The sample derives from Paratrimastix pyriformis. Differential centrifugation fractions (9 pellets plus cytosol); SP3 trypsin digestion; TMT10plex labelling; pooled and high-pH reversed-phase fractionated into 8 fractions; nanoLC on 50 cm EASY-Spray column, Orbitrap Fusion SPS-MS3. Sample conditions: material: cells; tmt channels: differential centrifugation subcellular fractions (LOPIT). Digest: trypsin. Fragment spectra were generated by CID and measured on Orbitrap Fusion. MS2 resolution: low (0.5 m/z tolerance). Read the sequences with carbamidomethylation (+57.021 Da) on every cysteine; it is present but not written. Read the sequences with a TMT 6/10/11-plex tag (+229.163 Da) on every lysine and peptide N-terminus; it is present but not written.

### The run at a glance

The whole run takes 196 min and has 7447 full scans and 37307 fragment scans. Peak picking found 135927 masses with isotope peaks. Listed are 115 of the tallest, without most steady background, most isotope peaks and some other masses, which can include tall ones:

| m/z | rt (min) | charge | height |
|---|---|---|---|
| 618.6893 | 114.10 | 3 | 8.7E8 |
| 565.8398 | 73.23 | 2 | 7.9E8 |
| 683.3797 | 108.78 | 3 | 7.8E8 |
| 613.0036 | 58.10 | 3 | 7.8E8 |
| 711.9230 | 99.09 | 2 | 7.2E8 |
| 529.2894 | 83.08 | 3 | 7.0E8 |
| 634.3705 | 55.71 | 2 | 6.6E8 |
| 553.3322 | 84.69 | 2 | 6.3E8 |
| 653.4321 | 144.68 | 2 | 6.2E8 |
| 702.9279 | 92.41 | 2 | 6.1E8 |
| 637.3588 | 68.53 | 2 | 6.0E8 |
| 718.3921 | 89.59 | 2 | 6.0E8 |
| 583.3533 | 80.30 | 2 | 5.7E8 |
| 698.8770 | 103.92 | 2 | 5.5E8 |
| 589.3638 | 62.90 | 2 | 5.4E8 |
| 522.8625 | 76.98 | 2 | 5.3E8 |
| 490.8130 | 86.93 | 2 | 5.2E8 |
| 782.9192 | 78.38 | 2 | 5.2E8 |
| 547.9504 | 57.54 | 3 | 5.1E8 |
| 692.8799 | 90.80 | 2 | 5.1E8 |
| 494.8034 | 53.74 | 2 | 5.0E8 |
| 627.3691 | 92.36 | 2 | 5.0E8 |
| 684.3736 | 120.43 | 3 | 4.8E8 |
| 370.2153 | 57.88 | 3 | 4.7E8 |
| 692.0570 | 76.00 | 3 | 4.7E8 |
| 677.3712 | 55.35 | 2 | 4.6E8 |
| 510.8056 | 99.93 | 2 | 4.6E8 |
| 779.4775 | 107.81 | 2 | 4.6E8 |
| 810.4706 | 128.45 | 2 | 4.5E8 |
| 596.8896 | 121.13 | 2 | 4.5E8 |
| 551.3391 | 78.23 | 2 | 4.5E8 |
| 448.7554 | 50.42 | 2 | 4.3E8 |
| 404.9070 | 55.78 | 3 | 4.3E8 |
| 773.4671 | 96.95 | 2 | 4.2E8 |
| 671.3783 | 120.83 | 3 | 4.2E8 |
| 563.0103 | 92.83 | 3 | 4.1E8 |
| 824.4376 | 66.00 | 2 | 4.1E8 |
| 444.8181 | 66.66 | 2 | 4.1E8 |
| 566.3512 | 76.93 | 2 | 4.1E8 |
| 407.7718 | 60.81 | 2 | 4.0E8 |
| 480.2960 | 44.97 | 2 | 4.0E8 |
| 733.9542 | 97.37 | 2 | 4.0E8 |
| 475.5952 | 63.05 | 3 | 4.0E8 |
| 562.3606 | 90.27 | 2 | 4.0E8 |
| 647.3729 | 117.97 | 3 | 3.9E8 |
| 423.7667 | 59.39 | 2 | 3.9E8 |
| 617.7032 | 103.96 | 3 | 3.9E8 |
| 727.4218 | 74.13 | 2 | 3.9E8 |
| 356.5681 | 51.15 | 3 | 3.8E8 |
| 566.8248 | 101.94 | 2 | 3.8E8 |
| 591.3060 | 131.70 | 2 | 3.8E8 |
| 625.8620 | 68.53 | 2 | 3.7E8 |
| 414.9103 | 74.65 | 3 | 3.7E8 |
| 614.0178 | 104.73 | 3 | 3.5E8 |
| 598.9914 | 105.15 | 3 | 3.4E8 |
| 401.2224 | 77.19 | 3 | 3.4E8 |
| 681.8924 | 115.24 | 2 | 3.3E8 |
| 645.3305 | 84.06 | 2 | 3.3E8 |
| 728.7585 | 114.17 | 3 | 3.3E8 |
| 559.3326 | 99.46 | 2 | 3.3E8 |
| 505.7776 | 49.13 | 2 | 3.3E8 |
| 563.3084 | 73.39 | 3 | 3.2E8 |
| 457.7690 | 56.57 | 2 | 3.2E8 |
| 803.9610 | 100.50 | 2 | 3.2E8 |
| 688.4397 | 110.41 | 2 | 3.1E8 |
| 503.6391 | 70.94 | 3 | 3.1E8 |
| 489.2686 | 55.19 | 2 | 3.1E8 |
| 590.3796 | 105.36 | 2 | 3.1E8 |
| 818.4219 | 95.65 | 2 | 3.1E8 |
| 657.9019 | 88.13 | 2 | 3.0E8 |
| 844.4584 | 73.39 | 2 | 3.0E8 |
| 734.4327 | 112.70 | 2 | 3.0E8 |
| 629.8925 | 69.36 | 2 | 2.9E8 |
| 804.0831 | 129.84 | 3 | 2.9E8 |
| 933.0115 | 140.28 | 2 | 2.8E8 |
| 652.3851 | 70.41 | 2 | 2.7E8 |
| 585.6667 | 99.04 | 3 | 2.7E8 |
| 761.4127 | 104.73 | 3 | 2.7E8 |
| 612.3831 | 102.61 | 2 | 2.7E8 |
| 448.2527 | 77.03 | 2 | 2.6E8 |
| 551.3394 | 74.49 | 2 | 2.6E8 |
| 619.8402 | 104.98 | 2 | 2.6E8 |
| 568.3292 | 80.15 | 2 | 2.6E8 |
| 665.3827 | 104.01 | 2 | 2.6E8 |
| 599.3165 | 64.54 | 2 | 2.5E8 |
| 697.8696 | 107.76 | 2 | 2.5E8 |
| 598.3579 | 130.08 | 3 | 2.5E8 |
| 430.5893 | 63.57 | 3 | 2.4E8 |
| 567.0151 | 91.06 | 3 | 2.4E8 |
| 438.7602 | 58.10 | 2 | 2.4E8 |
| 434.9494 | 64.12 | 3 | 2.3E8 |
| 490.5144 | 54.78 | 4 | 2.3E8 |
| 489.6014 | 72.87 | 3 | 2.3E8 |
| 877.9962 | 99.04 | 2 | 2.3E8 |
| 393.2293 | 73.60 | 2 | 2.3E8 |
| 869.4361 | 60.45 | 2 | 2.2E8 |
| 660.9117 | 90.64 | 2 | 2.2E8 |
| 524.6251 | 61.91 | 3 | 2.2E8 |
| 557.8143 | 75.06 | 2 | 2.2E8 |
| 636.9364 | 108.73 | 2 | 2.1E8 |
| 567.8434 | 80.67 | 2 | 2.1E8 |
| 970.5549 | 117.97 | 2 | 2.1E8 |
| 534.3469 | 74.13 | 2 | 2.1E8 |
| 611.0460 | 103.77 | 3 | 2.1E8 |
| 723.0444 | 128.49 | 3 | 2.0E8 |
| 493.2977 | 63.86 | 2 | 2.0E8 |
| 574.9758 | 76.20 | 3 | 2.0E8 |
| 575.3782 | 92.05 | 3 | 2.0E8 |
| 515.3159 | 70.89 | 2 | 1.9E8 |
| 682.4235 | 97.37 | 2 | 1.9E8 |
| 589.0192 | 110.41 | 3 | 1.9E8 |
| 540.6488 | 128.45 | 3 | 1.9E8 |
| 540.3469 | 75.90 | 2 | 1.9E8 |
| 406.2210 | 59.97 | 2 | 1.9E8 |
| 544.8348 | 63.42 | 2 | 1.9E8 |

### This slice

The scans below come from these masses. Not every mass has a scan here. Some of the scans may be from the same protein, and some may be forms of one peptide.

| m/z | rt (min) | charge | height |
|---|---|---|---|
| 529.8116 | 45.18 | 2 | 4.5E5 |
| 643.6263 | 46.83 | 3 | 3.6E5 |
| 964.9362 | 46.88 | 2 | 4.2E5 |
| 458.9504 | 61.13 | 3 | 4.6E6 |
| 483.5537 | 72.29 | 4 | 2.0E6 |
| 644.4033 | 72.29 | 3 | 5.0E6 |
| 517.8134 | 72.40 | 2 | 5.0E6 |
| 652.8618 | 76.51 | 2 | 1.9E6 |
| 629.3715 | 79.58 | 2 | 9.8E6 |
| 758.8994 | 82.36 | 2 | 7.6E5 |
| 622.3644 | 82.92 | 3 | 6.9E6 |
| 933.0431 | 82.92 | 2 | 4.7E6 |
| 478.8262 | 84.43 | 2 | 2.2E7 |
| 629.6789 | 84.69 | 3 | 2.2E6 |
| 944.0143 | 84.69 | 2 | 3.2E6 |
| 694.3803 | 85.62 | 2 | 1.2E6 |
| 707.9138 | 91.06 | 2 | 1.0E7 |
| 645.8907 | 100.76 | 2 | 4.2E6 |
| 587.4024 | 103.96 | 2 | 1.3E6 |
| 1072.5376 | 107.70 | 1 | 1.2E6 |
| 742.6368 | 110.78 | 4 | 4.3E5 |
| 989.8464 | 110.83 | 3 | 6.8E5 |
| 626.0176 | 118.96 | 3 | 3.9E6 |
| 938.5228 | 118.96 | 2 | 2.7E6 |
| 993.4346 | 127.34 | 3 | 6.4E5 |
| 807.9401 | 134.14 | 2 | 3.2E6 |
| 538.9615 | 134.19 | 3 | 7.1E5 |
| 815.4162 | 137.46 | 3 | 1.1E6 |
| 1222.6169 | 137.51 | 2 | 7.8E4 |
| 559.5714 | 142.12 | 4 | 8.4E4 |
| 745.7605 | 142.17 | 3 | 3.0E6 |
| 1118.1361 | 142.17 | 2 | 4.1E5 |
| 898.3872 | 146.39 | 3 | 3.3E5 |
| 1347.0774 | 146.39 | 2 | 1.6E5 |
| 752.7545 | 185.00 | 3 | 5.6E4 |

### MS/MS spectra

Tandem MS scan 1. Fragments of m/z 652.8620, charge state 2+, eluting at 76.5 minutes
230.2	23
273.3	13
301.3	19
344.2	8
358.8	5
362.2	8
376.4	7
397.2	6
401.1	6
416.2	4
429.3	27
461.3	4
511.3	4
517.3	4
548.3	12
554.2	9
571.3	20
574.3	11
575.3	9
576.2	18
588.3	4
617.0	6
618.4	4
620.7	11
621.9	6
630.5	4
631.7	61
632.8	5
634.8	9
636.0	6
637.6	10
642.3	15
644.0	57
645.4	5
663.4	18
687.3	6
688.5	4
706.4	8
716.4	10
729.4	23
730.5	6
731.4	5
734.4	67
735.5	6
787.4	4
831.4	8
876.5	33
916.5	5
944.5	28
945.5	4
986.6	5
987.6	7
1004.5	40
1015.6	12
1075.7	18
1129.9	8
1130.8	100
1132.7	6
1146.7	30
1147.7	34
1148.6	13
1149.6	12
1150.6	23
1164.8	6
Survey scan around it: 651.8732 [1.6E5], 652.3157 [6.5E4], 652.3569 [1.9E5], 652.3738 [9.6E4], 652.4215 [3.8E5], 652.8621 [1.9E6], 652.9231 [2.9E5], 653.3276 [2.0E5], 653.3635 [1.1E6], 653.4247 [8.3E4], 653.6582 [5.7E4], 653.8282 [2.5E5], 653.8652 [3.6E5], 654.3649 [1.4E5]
Fragment annotation: 571.3 = y5, 642.3 = y6 +A, 729.4 = y7 +S, 876.5 = y8 +F, 1004.5 = y9 +Q, 301.3 = b1 +A, 429.3 = b2 +Q, 576.2 = b3 +F, 663.4 = b4 +S, 734.4 = b5 +A, 831.4 = b6 +P, 944.5 = b7 +I, 1015.6 = b8 +A, 344.2 = y3-NH3, 554.2 = y5-NH3, 645.4 = b4-H2O, 716.4 = b5-H2O, 273.3 = a1, 548.3 = a3, 706.4 = a5, 916.5 = a7, 644.0 = precursor-H2O 2+, 730.5 = y7 M+1, 735.5 = b5 M+1, 945.5 = b7 M+1
Matches:
  AQFSAPIADR	firm, 99%
Source protein: Phosphoenolpyruvate synthase (PAPYR_1266, A0ABQ8UWG6)

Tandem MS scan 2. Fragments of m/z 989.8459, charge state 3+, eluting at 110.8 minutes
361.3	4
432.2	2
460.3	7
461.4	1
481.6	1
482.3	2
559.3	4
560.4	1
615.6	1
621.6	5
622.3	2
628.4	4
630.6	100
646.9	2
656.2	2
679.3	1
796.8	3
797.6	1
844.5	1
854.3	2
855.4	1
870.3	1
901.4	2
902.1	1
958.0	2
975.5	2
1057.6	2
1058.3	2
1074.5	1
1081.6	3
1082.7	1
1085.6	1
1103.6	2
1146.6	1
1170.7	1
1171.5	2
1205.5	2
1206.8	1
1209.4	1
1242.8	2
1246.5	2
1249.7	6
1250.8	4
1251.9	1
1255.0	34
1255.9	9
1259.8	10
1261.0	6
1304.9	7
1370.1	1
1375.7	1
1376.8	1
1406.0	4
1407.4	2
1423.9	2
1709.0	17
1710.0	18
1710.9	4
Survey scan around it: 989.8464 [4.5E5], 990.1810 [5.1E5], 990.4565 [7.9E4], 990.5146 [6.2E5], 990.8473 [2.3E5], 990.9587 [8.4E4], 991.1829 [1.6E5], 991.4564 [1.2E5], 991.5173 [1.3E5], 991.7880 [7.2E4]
Fragment annotation: 559.3 = y5, 1259.8 = y11, 630.6 = y11 2+, 1057.6 = y20 2+, 1255.0 = y24 2+, 361.3 = b1 +M, 460.3 = b2 +V, 628.4 = b4 +PA, 854.3 = b6 +PE, 1081.6 = b9 +GGL, 1709.0 = b15, 1205.5 = b21 2+, 1242.8 = y11-NH3, 1406.0 = b12-H2O, 461.4 = b2 M+1, 560.4 = y5 M+1, 855.4 = b6 M+1, 1082.7 = b9 M+1, 1261.0 = y11 M+1, 1710.0 = b15 M+1
Matches:
  MVPAPEGGLQTIAVDPAECSRPSLSR	good, 90%
Source protein: Phosphoenolpyruvate synthase (PAPYR_1266, A0ABQ8UWG6)

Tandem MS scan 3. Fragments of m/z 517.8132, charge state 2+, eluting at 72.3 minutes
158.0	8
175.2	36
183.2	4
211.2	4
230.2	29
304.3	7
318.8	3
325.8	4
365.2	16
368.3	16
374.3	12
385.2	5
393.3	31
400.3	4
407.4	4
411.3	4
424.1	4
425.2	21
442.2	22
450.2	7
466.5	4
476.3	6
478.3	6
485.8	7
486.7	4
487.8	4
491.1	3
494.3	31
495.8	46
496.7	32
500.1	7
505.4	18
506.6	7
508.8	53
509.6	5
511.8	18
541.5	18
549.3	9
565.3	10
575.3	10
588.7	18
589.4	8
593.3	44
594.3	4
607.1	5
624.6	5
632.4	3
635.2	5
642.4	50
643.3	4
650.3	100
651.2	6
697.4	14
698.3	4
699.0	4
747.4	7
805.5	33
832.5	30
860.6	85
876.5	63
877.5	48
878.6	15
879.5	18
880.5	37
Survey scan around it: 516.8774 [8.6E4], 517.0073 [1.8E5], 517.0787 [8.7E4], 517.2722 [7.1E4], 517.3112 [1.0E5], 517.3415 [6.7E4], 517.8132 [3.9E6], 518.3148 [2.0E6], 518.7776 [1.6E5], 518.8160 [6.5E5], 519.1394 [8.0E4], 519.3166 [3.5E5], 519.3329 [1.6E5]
Fragment annotation: 175.2 = y1 +R, 385.2 = y3 +PL, 442.2 = y4 +G, 541.5 = y5 +V, 642.4 = y6 +T, 393.3 = b1 +Y, 494.3 = b2 +T, 593.3 = b3 +V, 650.3 = b4 +G, 747.4 = b5 +P, 860.6 = b6 +L, 158.0 = y1-NH3, 368.3 = y3-NH3, 425.2 = y4-NH3, 624.6 = y6-H2O, 476.3 = b2-H2O, 575.3 = b3-H2O, 632.4 = b4-H2O, 365.2 = a1, 565.3 = a3, 508.8 = precursor-H2O 2+, 594.3 = b3 M+1, 643.3 = y6 M+1, 651.2 = b4 M+1
Matches:
  YTVGPLR	good, 95%
Source protein: Phosphoenolpyruvate synthase (PAPYR_1266, A0ABQ8UWG6)

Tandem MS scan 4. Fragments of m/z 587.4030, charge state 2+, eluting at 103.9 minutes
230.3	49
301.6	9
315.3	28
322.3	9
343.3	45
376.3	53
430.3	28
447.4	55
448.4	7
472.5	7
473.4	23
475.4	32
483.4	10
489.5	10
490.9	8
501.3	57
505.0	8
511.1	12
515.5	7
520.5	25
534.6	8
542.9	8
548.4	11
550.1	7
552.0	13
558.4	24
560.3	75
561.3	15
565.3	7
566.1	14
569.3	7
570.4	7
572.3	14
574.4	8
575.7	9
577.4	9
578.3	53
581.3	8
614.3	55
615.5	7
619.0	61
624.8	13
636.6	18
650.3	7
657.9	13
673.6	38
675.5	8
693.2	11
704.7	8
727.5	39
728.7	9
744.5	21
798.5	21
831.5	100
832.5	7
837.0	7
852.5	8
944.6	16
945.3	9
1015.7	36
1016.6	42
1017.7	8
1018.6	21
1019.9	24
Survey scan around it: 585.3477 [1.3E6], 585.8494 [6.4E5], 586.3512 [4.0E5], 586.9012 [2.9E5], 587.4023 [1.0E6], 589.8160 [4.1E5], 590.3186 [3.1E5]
Fragment annotation: 376.3 = y1 +K, 447.4 = y2 +A, 560.3 = y3 +L, 673.6 = y4 +I, 744.5 = y5 +A, 831.5 = y6 +S, 343.3 = b1 +I, 430.3 = b2 +S, 501.3 = b3 +A, 614.3 = b4 +I, 727.5 = b5 +L, 798.5 = b6 +A, 315.3 = a1, 473.4 = a3, 578.3 = precursor-H2O 2+, 448.4 = y2 M+1, 561.3 = y3 M+1, 832.5 = y6 M+1
Matches:
  ISAILAK	firm, 99%
Source protein: Phosphoenolpyruvate synthase (PAPYR_1266, A0ABQ8UWG6)

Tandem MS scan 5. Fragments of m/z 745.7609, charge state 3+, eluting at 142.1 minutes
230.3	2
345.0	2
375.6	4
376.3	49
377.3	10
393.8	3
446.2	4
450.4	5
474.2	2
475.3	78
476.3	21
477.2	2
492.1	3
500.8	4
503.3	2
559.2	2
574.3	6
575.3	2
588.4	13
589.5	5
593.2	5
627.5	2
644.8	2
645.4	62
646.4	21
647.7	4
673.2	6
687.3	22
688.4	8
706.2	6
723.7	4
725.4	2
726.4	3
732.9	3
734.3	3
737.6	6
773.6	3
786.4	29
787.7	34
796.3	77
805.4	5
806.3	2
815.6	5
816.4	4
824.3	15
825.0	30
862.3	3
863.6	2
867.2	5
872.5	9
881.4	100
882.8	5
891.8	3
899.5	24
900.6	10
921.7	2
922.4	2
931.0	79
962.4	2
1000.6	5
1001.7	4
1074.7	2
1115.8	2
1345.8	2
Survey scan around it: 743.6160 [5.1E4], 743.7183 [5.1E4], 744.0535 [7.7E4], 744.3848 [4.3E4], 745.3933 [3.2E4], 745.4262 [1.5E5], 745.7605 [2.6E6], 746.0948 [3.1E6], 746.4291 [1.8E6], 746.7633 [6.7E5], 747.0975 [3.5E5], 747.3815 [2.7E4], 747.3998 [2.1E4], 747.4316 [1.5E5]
Fragment annotation: 376.3 = y1 +K, 475.3 = y2 +V, 588.4 = y3 +I, 645.4 = y4 +G, 725.4 = y11 2+, 867.2 = y14 2+ +AIV, 503.3 = b3 +DAS, 574.3 = b4 +A, 687.3 = b5 +I, 786.4 = b6 +V, 899.5 = b7 +L, 1000.6 = b8 +T, 500.8 = b8 2+, 796.3 = b13 2+, 824.3 = b14 2+ +G, 881.4 = b15 2+ +I, 931.0 = b16 2+ +V, 627.5 = y4-H2O, 726.4 = y5-H2O, 377.3 = y1 M+1, 476.3 = y2 M+1, 575.3 = b4 M+1, 589.5 = y3 M+1, 646.4 = y4 M+1, 688.4 = b5 M+1, 900.6 = b7 M+1
Matches:
  DASAIVLTDDNFVGIVK	firm, 99%
Source protein: Ion-transporting P-type ATPase (PAPYR_5948, A0ABQ8UIY2)

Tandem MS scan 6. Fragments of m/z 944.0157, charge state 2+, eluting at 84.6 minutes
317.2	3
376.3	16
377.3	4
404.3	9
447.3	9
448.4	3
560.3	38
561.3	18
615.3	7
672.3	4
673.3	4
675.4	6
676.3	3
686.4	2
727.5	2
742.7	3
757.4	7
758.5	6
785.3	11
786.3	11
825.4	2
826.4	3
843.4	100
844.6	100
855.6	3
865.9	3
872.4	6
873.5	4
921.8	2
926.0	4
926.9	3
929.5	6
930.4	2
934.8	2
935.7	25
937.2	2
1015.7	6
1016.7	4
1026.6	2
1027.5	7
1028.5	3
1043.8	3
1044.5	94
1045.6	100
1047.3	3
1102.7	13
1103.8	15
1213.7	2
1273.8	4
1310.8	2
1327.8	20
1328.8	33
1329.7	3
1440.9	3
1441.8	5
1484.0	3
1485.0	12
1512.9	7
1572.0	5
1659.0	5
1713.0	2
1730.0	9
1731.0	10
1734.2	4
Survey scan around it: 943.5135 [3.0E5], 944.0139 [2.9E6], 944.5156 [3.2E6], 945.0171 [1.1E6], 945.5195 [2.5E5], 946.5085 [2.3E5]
Fragment annotation: 447.3 = y2 +AK, 560.3 = y3 +I, 675.4 = y4 +D, 843.4 = y6 +PA, 1015.7 = y8 +GD, 1102.7 = y9 +S, 1484.0 = y13, 742.7 = y13 2+, 786.3 = y14 2+ +S, 317.2 = b1 +S, 404.3 = b2 +S, 615.3 = b4 +PN, 672.3 = b5 +G, 785.3 = b6 +I, 872.4 = b7 +S, 929.5 = b8 +G, 1044.5 = b9 +D, 1327.8 = b12 +PAD, 1440.9 = b13 +I, 825.4 = y6-H2O, 855.6 = b7-NH3, 1026.6 = b9-H2O, 1027.5 = b9-NH3, 1310.8 = b12-NH3, 757.4 = a6, 376.3 = y1 or a2, 448.4 = y2 M+1, 561.3 = y3 M+1, 676.3 = y4 M+1, 873.5 = b7 M+1, 930.4 = b8 M+1, 1016.7 = y8 M+1, 1028.5 = b9-NH3 M+1
Matches:
  SSPNGISGDPADIAK	firm, 99%
Source protein: Ion-transporting P-type ATPase (PAPYR_5948, A0ABQ8UIY2)

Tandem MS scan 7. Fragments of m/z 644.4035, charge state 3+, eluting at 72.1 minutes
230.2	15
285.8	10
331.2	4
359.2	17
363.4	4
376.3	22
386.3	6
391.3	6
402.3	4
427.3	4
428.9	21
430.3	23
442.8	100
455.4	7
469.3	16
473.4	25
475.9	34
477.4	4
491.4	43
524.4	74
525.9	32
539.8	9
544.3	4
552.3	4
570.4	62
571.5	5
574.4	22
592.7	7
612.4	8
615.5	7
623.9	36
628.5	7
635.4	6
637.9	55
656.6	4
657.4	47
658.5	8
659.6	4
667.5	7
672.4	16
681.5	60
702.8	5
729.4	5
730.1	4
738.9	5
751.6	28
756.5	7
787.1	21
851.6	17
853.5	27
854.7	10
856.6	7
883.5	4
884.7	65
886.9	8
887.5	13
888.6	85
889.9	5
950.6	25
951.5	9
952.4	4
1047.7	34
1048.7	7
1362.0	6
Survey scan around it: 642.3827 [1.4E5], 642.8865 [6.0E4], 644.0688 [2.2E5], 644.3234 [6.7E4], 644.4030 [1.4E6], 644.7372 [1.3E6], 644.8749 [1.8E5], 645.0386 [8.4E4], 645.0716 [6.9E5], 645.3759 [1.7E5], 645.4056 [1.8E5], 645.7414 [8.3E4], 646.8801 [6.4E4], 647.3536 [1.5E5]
Fragment annotation: 376.3 = y1 +K, 473.4 = y2 +P, 570.4 = y3 +P, 285.8 = y3 2+, 657.4 = y4 +S, 756.5 = y5 +V, 853.5 = y6 +P, 427.3 = y6 2+, 950.6 = y7 +P, 475.9 = y7 2+, 1047.7 = y8 +P, 524.4 = y8 2+, 702.8 = y9 2+ +K, 469.3 = y9 3+, 751.6 = y10 2+ +P, 787.1 = y11 2+ +A, 359.2 = b1 +E, 430.3 = b2 +A, 884.7 = b4 +PK, 442.8 = b4 2+, 491.4 = b5 2+ +P, 539.8 = b6 2+ +P, 637.9 = b8 2+ +PV, 1362.0 = b9 +S, 681.5 = b9 2+, 730.1 = b10 2+ +P, 455.4 = y2-H2O, 552.3 = y3-H2O, 672.4 = b9-H2O 2+, 331.2 = a1, 402.3 = a2, 856.6 = a4, 571.5 = y3 M+1, 658.5 = y4 M+1, 854.7 = y6 M+1, 951.5 = y7 M+1, 1048.7 = y8 M+1
Matches:
  EAPKPPPVSPPK	firm, 99%
Source protein: 26S proteasome non-ATPase regulatory subunit 3 (PAPYR_5327, A0ABQ8UKQ9)

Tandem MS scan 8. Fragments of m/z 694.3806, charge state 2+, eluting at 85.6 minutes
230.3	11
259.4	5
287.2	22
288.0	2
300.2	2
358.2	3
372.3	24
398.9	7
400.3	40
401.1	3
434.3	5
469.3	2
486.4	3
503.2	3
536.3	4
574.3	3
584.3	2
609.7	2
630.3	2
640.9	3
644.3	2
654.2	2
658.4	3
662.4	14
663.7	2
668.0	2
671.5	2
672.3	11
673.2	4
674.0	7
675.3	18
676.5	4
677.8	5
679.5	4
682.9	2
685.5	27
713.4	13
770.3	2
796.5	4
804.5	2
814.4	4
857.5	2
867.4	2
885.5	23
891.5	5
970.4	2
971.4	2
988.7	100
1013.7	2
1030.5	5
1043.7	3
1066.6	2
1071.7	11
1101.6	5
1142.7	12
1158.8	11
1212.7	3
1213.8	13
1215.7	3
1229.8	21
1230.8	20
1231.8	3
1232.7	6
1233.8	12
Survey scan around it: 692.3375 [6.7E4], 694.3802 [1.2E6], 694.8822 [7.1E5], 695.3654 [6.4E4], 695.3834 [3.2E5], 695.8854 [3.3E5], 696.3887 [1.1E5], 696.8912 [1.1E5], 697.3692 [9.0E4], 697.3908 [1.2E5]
Fragment annotation: 503.2 = y4, 574.3 = y5 +A, 675.3 = y6 +T, 891.5 = y8 +SE, 988.7 = y9 +P, 1101.6 = y10 +L, 287.2 = b1 +G, 400.3 = b2 +L, 584.3 = b4 +PS, 713.4 = b5 +E, 814.4 = b6 +T, 885.5 = b7 +A, 1071.7 = b8 +W, 1142.7 = b9 +A, 1213.8 = b10 +A, 658.4 = y6-NH3, 796.5 = b6-H2O, 867.4 = b7-H2O, 259.4 = a1, 372.3 = a2, 469.3 = a3, 857.5 = a7, 1043.7 = a8, 685.5 = precursor-H2O 2+, 676.5 = y6 M+1
Matches:
  GLPSETAWAAR	firm, 99%
Source protein: Phosphoenolpyruvate synthase (PAPYR_1266, A0ABQ8UWG6)

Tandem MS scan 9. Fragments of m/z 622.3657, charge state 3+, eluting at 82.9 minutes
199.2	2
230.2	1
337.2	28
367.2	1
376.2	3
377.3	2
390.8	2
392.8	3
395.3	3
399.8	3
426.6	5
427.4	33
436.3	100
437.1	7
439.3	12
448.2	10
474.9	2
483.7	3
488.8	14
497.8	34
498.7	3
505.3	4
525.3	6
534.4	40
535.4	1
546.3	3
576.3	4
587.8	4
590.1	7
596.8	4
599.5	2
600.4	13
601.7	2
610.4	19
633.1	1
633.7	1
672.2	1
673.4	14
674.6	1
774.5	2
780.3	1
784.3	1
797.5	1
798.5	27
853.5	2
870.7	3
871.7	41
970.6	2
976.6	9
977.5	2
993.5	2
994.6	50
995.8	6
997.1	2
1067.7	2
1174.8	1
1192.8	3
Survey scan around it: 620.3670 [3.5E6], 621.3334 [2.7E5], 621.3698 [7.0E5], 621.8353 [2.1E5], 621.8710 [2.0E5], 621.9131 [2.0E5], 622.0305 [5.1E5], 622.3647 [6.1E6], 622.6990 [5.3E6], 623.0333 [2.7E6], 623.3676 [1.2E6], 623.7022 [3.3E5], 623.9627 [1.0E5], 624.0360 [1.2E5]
Fragment annotation: 376.2 = y1 +K, 505.3 = y2 +E, 673.4 = y4 +PA, 337.2 = y4 2+, 774.5 = y5 +T, 871.7 = y6 +P, 436.3 = y6 2+, 970.6 = y7 +V, 1067.7 = y8 +P, 534.4 = y8 2+, 600.4 = b4, 798.5 = b6 +PT, 448.2 = b7 2+ +P, 994.6 = b8 +V, 497.8 = b8 2+, 546.3 = b9 2+ +P, 1192.8 = b10 +T, 853.5 = y6-H2O, 525.3 = y8-H2O 2+, 439.3 = b7-H2O 2+, 976.6 = b8-H2O, 488.8 = b8-H2O 2+, 674.6 = y4 M+1, 977.5 = b8-H2O M+1
Matches:
  TTPAPTPVPTPAEK	firm, 99%
Source protein: 26S proteasome non-ATPase regulatory subunit 3 (PAPYR_5327, A0ABQ8UKQ9)

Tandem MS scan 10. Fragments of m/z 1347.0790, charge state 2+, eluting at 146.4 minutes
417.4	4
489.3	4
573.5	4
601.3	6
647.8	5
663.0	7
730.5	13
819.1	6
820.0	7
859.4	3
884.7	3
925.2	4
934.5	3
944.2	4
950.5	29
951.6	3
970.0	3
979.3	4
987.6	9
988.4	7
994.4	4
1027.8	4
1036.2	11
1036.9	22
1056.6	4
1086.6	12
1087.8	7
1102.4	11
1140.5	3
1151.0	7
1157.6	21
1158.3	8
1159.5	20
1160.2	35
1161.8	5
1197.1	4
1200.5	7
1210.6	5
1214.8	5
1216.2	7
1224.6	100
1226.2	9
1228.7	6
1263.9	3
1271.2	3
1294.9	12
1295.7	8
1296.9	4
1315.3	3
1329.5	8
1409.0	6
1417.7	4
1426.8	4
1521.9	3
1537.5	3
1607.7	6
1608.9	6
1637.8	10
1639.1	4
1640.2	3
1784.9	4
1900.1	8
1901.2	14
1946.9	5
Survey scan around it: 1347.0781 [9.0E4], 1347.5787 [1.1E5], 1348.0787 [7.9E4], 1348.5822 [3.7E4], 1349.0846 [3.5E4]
Fragment annotation: 1607.7 = y14, 601.3 = b3 +EEL, 730.5 = b4 +E, 987.6 = b6 +QE, 1086.6 = b7 +V, 1157.6 = b8 +A, 1294.9 = b9 +H, 1637.8 = b12 +LDD, 1784.9 = b13 +F, 950.5 = b14 2+ +D, 1946.9 = y17-NH3, 1140.5 = b8-NH3, 573.5 = a3, 1087.8 = b7 M+1
Matches:
  EELEQEVAHLDDFDGDMDEPM	good, 95%
Source protein: 26S proteasome non-ATPase regulatory subunit 3 (PAPYR_5327, A0ABQ8UKQ9)

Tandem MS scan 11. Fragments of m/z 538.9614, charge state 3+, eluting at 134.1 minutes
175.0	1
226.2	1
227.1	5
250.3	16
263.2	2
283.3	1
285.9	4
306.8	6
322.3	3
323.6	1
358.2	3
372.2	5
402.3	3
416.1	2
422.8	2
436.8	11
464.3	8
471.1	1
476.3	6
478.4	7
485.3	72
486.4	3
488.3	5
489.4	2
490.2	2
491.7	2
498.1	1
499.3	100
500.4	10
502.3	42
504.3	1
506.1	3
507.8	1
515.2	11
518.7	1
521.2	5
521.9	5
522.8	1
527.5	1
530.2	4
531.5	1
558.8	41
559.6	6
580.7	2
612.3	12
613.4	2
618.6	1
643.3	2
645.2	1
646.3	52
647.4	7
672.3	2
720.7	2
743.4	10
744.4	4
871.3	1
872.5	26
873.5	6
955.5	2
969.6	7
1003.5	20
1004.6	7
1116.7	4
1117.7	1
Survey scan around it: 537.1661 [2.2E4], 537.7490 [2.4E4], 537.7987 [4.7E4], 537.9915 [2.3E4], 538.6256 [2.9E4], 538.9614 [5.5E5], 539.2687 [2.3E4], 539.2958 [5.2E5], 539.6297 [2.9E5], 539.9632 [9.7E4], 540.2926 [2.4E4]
Fragment annotation: 402.3 = y3 +QVR, 499.3 = y4 +P, 250.3 = y4 2+, 612.3 = y5 +L, 306.8 = y5 2+, 969.6 = y8 +PEM, 485.3 = y8 2+, 416.1 = b1 +W, 515.2 = b2 +V, 646.3 = b3 +M, 1003.5 = b6 +PEM, 502.3 = b6 2+, 558.8 = b7 2+ +L, 476.3 = y8-H2O 2+, 436.8 = y7 2+ or b5 2+, 743.4 = y6 or b4, 872.5 = y7 or b5, 500.4 = y4 M+1, 613.4 = y5 M+1, 647.4 = b3 M+1, 1004.6 = b6 M+1
Matches:
  WVMPEMLPQVR	firm, 99%
Source protein: Phosphoenolpyruvate synthase (PAPYR_1266, A0ABQ8UWG6)

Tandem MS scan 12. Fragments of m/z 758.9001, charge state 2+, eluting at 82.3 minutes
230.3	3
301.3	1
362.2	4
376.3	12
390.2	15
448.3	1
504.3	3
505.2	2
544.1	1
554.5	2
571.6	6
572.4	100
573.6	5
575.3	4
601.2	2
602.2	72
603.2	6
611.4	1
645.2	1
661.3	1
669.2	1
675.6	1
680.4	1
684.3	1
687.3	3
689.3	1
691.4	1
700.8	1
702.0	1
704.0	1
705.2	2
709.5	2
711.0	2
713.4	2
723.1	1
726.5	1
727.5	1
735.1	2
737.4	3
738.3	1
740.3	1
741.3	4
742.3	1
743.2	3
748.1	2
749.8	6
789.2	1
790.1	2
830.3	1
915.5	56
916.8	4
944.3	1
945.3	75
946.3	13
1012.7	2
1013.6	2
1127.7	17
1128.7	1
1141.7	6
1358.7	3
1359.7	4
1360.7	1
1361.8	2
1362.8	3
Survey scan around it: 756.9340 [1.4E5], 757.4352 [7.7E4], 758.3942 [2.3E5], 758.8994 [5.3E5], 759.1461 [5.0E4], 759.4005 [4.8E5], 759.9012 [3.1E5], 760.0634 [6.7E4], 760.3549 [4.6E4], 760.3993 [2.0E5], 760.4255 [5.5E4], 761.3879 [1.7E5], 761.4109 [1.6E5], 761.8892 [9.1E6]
Fragment annotation: 376.3 = y1 +K, 572.4 = y3 +PV, 687.3 = y4 +D, 915.5 = y6 +PM, 1127.7 = y8 +PD, 390.2 = b1 +C, 602.2 = b3 +PD, 945.3 = b6 +PMD, 1141.7 = b8 +PV, 1013.6 = y7-NH3, 362.2 = a1, 749.8 = precursor-H2O 2+, 603.2 = b3 M+1, 946.3 = b6 M+1, 1128.7 = y8 M+1
Matches:
  CPDPMDPVK	good, 85%
Source protein: Ion-transporting P-type ATPase (PAPYR_5948, A0ABQ8UIY2)

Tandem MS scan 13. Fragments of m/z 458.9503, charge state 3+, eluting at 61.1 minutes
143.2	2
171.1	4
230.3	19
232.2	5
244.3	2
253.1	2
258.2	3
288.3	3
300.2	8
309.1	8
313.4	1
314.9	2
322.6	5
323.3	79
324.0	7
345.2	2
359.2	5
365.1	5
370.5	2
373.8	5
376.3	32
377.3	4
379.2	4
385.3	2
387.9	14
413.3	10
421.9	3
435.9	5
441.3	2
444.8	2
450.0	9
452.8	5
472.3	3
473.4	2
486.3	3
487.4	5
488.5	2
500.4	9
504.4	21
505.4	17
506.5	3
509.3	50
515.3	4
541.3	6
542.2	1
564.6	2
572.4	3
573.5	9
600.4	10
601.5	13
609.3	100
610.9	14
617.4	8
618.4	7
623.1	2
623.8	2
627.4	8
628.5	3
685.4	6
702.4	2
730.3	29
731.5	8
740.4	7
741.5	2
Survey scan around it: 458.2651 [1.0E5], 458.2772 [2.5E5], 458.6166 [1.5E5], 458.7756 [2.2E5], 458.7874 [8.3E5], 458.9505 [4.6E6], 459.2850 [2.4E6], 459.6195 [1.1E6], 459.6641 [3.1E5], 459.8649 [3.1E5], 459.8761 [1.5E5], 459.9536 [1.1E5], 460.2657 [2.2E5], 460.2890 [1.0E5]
Fragment annotation: 376.3 = y1 +K, 509.3 = y6 2+, 515.3 = b2 +ER, 379.2 = b4 2+ +EL, 435.9 = b5 2+ +L, 500.4 = b6 2+ +E, 600.4 = y3-H2O, 601.5 = y3-NH3, 627.4 = b3-NH3, 377.3 = y1 M+1, 628.5 = b3-NH3 M+1
Matches:
  ERELLEK	firm, 99%
Source protein: Ion-transporting P-type ATPase (PAPYR_5948, A0ABQ8UIY2)

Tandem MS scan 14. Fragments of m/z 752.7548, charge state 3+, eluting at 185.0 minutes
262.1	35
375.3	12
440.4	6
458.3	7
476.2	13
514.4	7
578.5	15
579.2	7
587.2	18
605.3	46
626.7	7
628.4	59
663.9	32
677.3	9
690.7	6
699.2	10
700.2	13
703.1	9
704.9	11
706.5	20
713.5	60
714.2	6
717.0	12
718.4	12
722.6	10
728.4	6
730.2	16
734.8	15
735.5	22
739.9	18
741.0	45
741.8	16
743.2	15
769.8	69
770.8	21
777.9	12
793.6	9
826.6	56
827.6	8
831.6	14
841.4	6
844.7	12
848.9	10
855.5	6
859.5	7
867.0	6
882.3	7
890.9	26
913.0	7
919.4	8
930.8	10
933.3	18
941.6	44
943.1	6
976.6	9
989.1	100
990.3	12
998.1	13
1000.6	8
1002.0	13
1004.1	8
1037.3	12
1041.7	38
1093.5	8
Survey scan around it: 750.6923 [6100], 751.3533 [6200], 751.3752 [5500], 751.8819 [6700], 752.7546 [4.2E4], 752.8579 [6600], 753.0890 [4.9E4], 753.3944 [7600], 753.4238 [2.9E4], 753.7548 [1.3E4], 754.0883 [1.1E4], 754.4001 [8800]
Fragment annotation: 262.1 = y2 +SR, 375.3 = y3 +L, 476.2 = y4 +T, 605.3 = y5 +E, 718.4 = y6 +L, 831.6 = y7 +L, 930.8 = y8 +V, 841.4 = b6, 628.4 = b10 2+, 663.9 = b11 2+ +A, 713.5 = b12 2+ +V, 769.8 = b13 2+ +L, 826.6 = b14 2+ +L, 890.9 = b15 2+ +E, 941.6 = b16 2+ +T, 998.1 = b17 2+ +L, 1041.7 = b18 2+ +S, 458.3 = y4-H2O, 587.2 = y5-H2O, 913.0 = y17-H2O 2+, 989.1 = b17-H2O 2+
Matches:
  LAPQAMDAEVAVLLETLSR	good, 90%
Source protein: Uncharacterized protein (PAPYR_9443, A0ABQ8UBX6)

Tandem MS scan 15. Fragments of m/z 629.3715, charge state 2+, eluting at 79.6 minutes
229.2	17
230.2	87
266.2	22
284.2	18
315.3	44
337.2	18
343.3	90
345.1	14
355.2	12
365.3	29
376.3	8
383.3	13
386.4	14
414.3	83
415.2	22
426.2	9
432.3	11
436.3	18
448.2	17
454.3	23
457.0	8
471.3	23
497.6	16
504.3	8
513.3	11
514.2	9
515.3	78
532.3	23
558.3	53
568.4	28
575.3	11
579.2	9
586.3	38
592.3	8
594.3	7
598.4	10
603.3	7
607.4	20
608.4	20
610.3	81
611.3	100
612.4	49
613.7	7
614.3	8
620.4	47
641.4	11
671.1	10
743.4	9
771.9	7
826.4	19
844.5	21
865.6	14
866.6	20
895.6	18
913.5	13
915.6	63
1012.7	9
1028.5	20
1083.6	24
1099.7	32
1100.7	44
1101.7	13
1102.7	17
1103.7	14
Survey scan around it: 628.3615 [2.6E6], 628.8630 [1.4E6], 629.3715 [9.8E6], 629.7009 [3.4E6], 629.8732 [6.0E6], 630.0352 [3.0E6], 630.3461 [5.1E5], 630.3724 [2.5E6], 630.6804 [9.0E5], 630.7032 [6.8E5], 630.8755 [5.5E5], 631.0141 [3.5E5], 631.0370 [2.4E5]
Fragment annotation: 345.1 = y3 +VAR, 432.3 = y4 +S, 266.2 = y5 2+ +V, 743.4 = y7 +DP, 844.5 = y8 +T, 915.6 = y9 +A, 343.3 = b1 +L, 414.3 = b2 +A, 515.3 = b3 +T, 913.5 = b7, 1012.7 = b8 +V, 1083.6 = b9 +A, 229.2 = y2-NH3, 513.3 = y5-H2O, 611.3 = y6-NH3, 895.6 = b7-H2O, 315.3 = a1, 386.4 = a2, 826.4 = b6 or y8-H2O, 620.4 = precursor-H2O 2+, 612.4 = y6-NH3 M+1
Matches:
  LATDPVSVAR	good, 95%
Source protein: Ion-transporting P-type ATPase (PAPYR_5948, A0ABQ8UIY2)

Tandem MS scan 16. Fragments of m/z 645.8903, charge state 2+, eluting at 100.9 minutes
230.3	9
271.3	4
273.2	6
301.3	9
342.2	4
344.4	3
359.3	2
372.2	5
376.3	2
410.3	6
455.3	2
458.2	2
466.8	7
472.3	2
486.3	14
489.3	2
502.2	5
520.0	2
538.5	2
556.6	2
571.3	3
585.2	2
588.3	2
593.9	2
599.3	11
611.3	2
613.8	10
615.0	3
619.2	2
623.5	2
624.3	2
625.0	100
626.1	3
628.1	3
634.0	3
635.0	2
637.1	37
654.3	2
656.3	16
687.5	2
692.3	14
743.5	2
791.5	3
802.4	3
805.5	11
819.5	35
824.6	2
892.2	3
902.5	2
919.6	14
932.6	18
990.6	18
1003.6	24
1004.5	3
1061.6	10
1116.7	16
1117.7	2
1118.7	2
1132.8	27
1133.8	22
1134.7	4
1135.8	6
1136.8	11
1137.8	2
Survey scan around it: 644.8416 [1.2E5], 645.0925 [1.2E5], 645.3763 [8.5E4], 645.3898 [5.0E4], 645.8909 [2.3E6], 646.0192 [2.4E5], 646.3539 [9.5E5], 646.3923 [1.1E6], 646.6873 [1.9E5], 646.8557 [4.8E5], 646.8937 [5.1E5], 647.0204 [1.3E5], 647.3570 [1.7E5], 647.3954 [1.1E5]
Fragment annotation: 359.3 = y3 +ALR, 472.3 = y4 +L, 692.3 = y6 +GY, 805.5 = y7 +L, 919.6 = y8 +N, 990.6 = y9 +A, 301.3 = b1 +A, 372.2 = b2 +A, 486.3 = b3 +N, 599.3 = b4 +L, 656.3 = b5 +G, 819.5 = b6 +Y, 932.6 = b7 +L, 1003.6 = b8 +A, 1116.7 = b9 +L, 271.3 = y2-NH3, 342.2 = y3-NH3, 455.3 = y4-NH3, 902.5 = y8-NH3, 802.4 = b6-NH3, 273.2 = a1, 344.4 = a2, 571.3 = a4, 791.5 = a6, 637.1 = precursor-H2O 2+, 1004.5 = b8 M+1, 1117.7 = b9 M+1
Matches:
  AANLGYLALR	firm, 99%
Source protein: Phosphoenolpyruvate synthase (PAPYR_1266, A0ABQ8UWG6)

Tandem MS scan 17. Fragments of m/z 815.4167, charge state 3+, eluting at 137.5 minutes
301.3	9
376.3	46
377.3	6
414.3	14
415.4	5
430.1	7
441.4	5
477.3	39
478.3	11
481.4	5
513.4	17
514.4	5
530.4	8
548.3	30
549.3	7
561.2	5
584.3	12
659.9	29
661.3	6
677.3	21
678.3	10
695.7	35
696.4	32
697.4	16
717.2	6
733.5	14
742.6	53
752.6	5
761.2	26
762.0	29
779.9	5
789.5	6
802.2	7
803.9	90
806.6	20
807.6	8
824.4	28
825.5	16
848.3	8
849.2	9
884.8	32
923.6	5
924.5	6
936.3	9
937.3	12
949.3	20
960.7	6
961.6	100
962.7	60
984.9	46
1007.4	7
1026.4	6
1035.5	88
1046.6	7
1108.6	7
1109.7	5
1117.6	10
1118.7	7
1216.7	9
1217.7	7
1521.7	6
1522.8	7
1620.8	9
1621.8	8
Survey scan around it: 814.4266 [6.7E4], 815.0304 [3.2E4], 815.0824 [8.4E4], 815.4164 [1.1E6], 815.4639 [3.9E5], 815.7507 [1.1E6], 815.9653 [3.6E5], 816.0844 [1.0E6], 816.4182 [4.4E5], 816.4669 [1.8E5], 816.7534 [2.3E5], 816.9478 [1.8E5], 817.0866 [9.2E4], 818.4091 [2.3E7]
Fragment annotation: 376.3 = y1 +K, 477.3 = y2 +T, 548.3 = y3 +A, 677.3 = y4 +E, 824.4 = y5 +F, 923.6 = y6 +V, 742.6 = y11 2+, 848.3 = b6, 961.6 = b7 +L, 695.7 = b11 2+, 1521.7 = b12 +M, 761.2 = b12 2+, 1620.8 = b13 +V, 884.8 = b14 2+ +F, 949.3 = b15 2+ +E, 984.9 = b16 2+ +A, 733.5 = y11-H2O 2+, 584.3 = b4-H2O, 377.3 = y1 M+1, 478.3 = y2 M+1, 549.3 = y3 M+1, 678.3 = y4 M+1, 825.5 = y5 M+1, 962.7 = b7 M+1, 1522.8 = b12 M+1, 1621.8 = b13 M+1
Matches:
  LTTGDMLPCDGMVFEATK	firm, 99%
Source protein: Ion-transporting P-type ATPase (PAPYR_5948, A0ABQ8UIY2)

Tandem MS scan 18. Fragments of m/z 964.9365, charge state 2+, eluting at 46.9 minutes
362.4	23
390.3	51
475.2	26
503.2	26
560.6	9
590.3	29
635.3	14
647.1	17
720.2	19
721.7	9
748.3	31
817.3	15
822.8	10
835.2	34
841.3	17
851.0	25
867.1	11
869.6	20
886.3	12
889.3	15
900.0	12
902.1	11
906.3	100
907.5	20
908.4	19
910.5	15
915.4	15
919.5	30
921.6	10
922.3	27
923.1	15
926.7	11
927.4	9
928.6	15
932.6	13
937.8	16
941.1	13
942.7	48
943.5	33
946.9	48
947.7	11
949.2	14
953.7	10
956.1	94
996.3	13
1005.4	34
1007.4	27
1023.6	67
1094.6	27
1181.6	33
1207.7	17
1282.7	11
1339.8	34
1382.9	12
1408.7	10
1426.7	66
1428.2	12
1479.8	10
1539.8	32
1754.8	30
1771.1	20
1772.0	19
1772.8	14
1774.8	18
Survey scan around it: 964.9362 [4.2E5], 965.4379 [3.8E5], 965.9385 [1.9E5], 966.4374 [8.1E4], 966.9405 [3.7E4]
Fragment annotation: 635.3 = y5, 906.3 = y8 +PSS, 1007.4 = y9 +T, 1094.6 = y10 +S, 1181.6 = y11 +S, 1282.7 = y12 +T, 1339.8 = y13 +G, 1426.7 = y14 +S, 1539.8 = y15 +I, 390.3 = b1 +C, 503.2 = b2 +I, 590.3 = b3 +S, 748.3 = b5 +GT, 922.3 = b7 +SS, 1023.6 = b8 +T, 1207.7 = b10 +PS, 1479.8 = b13 +SGQ, 1754.8 = b15 +CD, 889.3 = y8-NH3, 1408.7 = y14-H2O, 362.4 = a1, 475.2 = a2, 956.1 = precursor-H2O 2+, 907.5 = y8 M+1
Matches:
  CISGTSSTPSSGQCDR	firm, 99%
Source protein: C1 family cathepsin B20 (PAPYR_8095, A0ABQ8UIH0)

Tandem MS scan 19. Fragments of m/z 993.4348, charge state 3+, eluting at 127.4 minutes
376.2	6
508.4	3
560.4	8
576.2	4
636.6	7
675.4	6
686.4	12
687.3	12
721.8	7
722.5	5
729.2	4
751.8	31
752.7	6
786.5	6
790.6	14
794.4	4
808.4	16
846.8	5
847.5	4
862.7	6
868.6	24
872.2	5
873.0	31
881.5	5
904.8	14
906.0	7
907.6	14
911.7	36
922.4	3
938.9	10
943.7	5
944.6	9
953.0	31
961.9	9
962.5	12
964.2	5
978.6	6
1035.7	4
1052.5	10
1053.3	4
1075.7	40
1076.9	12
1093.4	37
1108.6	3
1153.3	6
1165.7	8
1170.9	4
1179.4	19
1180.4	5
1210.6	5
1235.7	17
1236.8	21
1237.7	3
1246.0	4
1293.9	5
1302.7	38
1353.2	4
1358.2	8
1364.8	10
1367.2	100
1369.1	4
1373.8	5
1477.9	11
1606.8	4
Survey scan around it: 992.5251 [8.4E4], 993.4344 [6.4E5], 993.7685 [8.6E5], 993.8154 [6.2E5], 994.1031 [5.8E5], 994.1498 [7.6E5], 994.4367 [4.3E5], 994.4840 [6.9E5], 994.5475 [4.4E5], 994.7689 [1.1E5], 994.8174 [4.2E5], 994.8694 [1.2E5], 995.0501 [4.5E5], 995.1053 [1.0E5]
Fragment annotation: 376.2 = y3 +EPM, 794.4 = y7, 508.4 = b6 2+, 686.4 = b9 2+ +QEV, 790.6 = b11 2+ +AH, 904.8 = b13 2+ +LD, 961.9 = b14 2+ +D, 1035.7 = b15 2+ +F, 1093.4 = b16 2+ +D, 1179.4 = b18 2+ +GD, 911.7 = b21 3+ +MDE, 953.0 = b14-H2O 2+, 1235.7 = b19-H2O 2+
Matches:
  EREELEQEVAHLDDFDGDMDEPM	firm, 99%
Source protein: 26S proteasome non-ATPase regulatory subunit 3 (PAPYR_5327, A0ABQ8UKQ9)

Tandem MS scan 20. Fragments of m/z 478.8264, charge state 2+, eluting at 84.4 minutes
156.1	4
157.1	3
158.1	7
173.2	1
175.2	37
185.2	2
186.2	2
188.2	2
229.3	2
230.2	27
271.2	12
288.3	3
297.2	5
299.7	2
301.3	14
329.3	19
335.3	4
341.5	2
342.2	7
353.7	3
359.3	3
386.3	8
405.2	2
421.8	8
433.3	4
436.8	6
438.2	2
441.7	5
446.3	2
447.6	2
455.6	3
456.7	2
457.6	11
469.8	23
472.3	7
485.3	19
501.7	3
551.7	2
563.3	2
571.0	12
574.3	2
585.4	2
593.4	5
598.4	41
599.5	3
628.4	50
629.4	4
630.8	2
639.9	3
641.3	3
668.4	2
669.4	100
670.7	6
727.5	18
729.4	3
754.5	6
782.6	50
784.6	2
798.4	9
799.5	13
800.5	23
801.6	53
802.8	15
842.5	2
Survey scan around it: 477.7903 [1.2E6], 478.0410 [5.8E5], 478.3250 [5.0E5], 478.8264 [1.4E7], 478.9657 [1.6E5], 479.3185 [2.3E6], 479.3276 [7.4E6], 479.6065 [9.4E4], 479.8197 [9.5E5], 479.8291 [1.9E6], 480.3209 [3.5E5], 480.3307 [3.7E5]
Fragment annotation: 175.2 = y1 +R, 288.3 = y2 +L, 359.3 = y3 +A, 472.3 = y4 +L, 301.3 = b1 +A, 485.3 = b3 +AL, 598.4 = b4 +L, 669.4 = b5 +A, 782.6 = b6 +L, 158.1 = y1-NH3, 271.2 = y2-NH3, 342.2 = y3-NH3, 754.5 = a6, 469.8 = precursor-H2O 2+, 599.5 = b4 M+1
Matches:
  AALLALR	tentative, 45%
  AAILALR	tentative, 45%
Source protein: Uncharacterized protein (PAPYR_8600, A0ABQ8UAA4)

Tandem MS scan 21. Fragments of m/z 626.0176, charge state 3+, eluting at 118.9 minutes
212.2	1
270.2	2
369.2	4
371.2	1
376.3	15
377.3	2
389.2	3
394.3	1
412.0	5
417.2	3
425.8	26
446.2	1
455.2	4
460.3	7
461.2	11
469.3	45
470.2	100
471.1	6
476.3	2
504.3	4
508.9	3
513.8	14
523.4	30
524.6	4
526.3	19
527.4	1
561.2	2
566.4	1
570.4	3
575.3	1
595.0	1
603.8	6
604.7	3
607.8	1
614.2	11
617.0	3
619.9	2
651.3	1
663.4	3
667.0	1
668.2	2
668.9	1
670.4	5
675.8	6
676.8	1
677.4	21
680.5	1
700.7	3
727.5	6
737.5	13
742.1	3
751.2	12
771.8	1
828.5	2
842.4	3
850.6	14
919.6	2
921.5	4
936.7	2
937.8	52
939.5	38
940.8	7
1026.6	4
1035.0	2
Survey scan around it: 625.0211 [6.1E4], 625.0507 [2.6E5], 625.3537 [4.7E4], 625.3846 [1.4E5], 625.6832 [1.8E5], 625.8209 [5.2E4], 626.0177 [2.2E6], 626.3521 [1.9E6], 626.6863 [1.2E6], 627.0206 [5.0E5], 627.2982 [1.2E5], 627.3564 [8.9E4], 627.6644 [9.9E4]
Fragment annotation: 376.3 = y1 +K, 523.4 = y2 +F, 670.4 = y3 +F, 727.5 = y4 +G, 842.4 = y5 +D, 939.5 = y6 +P, 470.2 = y6 2+, 1026.6 = y7 +S, 513.8 = y7 2+, 570.4 = y8 2+ +L, 675.8 = y10 2+ +PN, 455.2 = b3 +AGP, 526.3 = b4 +A, 737.5 = b6 +PN, 850.6 = b7 +L, 425.8 = b7 2+, 937.8 = b8 +S, 469.3 = b8 2+, 603.8 = b11 2+ +PDG, 677.4 = b12 2+ +F, 921.5 = y6-H2O, 919.6 = b8-H2O, 460.3 = b8-H2O 2+, 508.9 = b9-H2O 2+, 742.1 = b13-H2O 2+, 751.2 = b13 2+ or y12-H2O 2+, 377.3 = y1 M+1, 524.6 = y2 M+1, 527.4 = b4 M+1
Matches:
  AGPAPNLSPDGFFK	firm, 99%
Source protein: Ion-transporting P-type ATPase (PAPYR_5948, A0ABQ8UIY2)

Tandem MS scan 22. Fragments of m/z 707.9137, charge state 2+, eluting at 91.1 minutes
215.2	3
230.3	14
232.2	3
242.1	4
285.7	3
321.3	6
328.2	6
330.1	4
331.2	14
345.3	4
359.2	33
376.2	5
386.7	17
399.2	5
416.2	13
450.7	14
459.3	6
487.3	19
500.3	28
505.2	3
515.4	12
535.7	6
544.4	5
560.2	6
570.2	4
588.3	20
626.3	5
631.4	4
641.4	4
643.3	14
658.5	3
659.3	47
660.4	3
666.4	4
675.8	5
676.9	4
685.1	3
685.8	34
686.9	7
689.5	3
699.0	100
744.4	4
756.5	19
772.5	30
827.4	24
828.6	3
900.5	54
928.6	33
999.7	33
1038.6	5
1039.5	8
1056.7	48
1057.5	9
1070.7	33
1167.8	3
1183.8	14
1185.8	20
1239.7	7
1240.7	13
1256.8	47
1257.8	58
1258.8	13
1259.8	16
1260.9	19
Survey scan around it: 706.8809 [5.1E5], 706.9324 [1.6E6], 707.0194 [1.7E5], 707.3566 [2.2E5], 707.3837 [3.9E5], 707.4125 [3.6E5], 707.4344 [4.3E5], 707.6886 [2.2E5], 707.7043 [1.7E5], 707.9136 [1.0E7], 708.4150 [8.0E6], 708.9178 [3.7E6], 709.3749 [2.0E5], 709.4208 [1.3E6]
Fragment annotation: 232.2 = y2 +GR, 345.3 = y3 +L, 416.2 = y4 +A, 515.4 = y5 +V, 643.3 = y6 +Q, 756.5 = y7 +L, 827.4 = y8 +A, 928.6 = y9 +T, 1056.7 = y10 +Q, 359.2 = b1 +E, 487.3 = b2 +Q, 588.3 = b3 +T, 659.3 = b4 +A, 772.5 = b5 +L, 900.5 = b6 +Q, 999.7 = b7 +V, 1070.7 = b8 +A, 1183.8 = b9 +L, 1240.7 = b10 +G, 215.2 = y2-NH3, 328.2 = y3-NH3, 399.2 = y4-NH3, 626.3 = y6-NH3, 1038.6 = y10-H2O, 641.4 = b4-H2O, 331.2 = a1, 459.3 = a2, 631.4 = a4, 744.4 = a5, 699.0 = precursor-H2O 2+, 660.4 = b4 M+1, 828.6 = y8 M+1, 1057.5 = y10 M+1
Matches:
  EQTALQVALGR	firm, 99%
Source protein: Ion-transporting P-type ATPase (PAPYR_5948, A0ABQ8UIY2)

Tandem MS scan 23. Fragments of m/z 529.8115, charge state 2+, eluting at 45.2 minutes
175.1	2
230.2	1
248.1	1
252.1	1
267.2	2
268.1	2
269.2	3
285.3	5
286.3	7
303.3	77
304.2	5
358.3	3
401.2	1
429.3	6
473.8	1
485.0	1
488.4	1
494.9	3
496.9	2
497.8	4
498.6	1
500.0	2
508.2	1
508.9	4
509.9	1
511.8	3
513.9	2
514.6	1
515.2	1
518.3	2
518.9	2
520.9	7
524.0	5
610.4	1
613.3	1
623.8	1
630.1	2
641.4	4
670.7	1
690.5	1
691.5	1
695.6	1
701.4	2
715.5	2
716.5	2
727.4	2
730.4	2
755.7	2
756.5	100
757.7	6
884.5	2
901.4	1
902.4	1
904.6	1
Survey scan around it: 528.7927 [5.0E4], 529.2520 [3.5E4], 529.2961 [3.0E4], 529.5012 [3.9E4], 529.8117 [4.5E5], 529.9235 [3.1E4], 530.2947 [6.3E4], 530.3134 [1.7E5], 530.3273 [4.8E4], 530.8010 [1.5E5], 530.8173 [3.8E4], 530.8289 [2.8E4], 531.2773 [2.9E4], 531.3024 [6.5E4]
Fragment annotation: 303.3 = y2 +QR, 358.3 = b1 +Q, 429.3 = b2 +A, 641.4 = b4 +VI, 756.5 = b5 +D, 285.3 = y2-H2O, 286.3 = y2-NH3, 520.9 = precursor-H2O 2+, 757.7 = b5 M+1
Matches:
  QAVIDQR	fair, 65%
Source protein: Ion-transporting P-type ATPase (PAPYR_5948, A0ABQ8UIY2), if the peptide is right

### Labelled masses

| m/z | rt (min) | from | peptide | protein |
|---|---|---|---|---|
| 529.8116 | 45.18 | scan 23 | QAVIDQR (uncertain) | Ion-transporting P-type ATPase (A0ABQ8UIY2), if the peptide is right |
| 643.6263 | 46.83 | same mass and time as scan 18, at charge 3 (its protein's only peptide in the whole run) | CISGTSSTPSSGQCDR | C1 family cathepsin B20 (A0ABQ8UIH0) (rests on one peptide) |
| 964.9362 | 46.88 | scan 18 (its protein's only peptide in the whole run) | CISGTSSTPSSGQCDR | C1 family cathepsin B20 (A0ABQ8UIH0) (rests on one peptide) |
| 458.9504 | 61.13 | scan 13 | ERELLEK | Ion-transporting P-type ATPase (A0ABQ8UIY2) |
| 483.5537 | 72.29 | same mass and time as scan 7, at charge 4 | EAPKPPPVSPPK | 26S proteasome non-ATPase regulatory subunit 3 (A0ABQ8UKQ9) |
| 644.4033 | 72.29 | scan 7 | EAPKPPPVSPPK | 26S proteasome non-ATPase regulatory subunit 3 (A0ABQ8UKQ9) |
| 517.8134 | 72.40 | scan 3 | YTVGPLR | Phosphoenolpyruvate synthase (A0ABQ8UWG6) |
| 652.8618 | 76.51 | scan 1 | AQFSAPIADR | Phosphoenolpyruvate synthase (A0ABQ8UWG6) |
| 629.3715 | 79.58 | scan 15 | LATDPVSVAR | Ion-transporting P-type ATPase (A0ABQ8UIY2) |
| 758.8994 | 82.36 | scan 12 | CPDPMDPVK | Ion-transporting P-type ATPase (A0ABQ8UIY2) |
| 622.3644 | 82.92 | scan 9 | TTPAPTPVPTPAEK | 26S proteasome non-ATPase regulatory subunit 3 (A0ABQ8UKQ9) |
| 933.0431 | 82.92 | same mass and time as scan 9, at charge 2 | TTPAPTPVPTPAEK | 26S proteasome non-ATPase regulatory subunit 3 (A0ABQ8UKQ9) |
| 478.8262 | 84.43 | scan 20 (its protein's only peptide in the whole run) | AALLALR (I or L uncertain) | Uncharacterized protein (A0ABQ8UAA4) (rests on one peptide) |
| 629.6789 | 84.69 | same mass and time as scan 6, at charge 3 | SSPNGISGDPADIAK | Ion-transporting P-type ATPase (A0ABQ8UIY2) |
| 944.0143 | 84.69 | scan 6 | SSPNGISGDPADIAK | Ion-transporting P-type ATPase (A0ABQ8UIY2) |
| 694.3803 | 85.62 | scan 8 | GLPSETAWAAR | Phosphoenolpyruvate synthase (A0ABQ8UWG6) |
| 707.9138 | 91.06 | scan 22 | EQTALQVALGR | Ion-transporting P-type ATPase (A0ABQ8UIY2) |
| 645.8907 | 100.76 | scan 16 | AANLGYLALR | Phosphoenolpyruvate synthase (A0ABQ8UWG6) |
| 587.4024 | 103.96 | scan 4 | ISAILAK | Phosphoenolpyruvate synthase (A0ABQ8UWG6) |
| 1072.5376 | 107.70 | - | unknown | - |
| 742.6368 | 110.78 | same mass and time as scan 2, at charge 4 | MVPAPEGGLQTIAVDPAECSRPSLSR | Phosphoenolpyruvate synthase (A0ABQ8UWG6) |
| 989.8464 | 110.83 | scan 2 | MVPAPEGGLQTIAVDPAECSRPSLSR | Phosphoenolpyruvate synthase (A0ABQ8UWG6) |
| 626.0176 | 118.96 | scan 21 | AGPAPNLSPDGFFK | Ion-transporting P-type ATPase (A0ABQ8UIY2) |
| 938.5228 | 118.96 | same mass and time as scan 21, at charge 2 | AGPAPNLSPDGFFK | Ion-transporting P-type ATPase (A0ABQ8UIY2) |
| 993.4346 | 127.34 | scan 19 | EREELEQEVAHLDDFDGDMDEPM | 26S proteasome non-ATPase regulatory subunit 3 (A0ABQ8UKQ9) |
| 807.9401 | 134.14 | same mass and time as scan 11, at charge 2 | WVMPEMLPQVR | Phosphoenolpyruvate synthase (A0ABQ8UWG6) |
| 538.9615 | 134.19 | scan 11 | WVMPEMLPQVR | Phosphoenolpyruvate synthase (A0ABQ8UWG6) |
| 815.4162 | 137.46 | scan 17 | LTTGDMLPCDGMVFEATK | Ion-transporting P-type ATPase (A0ABQ8UIY2) |
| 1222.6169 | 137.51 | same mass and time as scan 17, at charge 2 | LTTGDMLPCDGMVFEATK | Ion-transporting P-type ATPase (A0ABQ8UIY2) |
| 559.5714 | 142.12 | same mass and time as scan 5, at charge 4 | DASAIVLTDDNFVGIVK | Ion-transporting P-type ATPase (A0ABQ8UIY2) |
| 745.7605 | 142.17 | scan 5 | DASAIVLTDDNFVGIVK | Ion-transporting P-type ATPase (A0ABQ8UIY2) |
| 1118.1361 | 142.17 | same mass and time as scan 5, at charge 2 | DASAIVLTDDNFVGIVK | Ion-transporting P-type ATPase (A0ABQ8UIY2) |
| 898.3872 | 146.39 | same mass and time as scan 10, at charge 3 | EELEQEVAHLDDFDGDMDEPM | 26S proteasome non-ATPase regulatory subunit 3 (A0ABQ8UKQ9) |
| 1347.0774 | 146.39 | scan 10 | EELEQEVAHLDDFDGDMDEPM | 26S proteasome non-ATPase regulatory subunit 3 (A0ABQ8UKQ9) |
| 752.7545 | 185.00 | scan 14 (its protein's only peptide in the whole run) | LAPQAMDAEVAVLLETLSR | Uncharacterized protein (A0ABQ8UBX6) (rests on one peptide) |

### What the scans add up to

- Scans 1, 2, 3, 4, 8, 11 and 16: 7 peptides of Phosphoenolpyruvate synthase (PAPYR_1266, A0ABQ8UWG6). These scans cover residues 19-28, 47-63, 104-114, 250-275, 572-582 and 773-779 of its 1680 residues.
- Scans 5, 6, 12, 13, 15, 17, 21 and 22: 8 peptides of Ion-transporting P-type ATPase (PAPYR_5948, A0ABQ8UIY2). These scans cover residues 69-83, 204-221, 282-292, 493-502, 691-704, 781-787, 849-865 and 1078-1086 of its 1211 residues. Scan 23 may belong here too.
- Scans 7, 9, 10 and 19: 4 peptides of 26S proteasome non-ATPase regulatory subunit 3 (PAPYR_5327, A0ABQ8UKQ9). These scans cover residues 5-18, 149-160 and 475-497 of its 497 residues.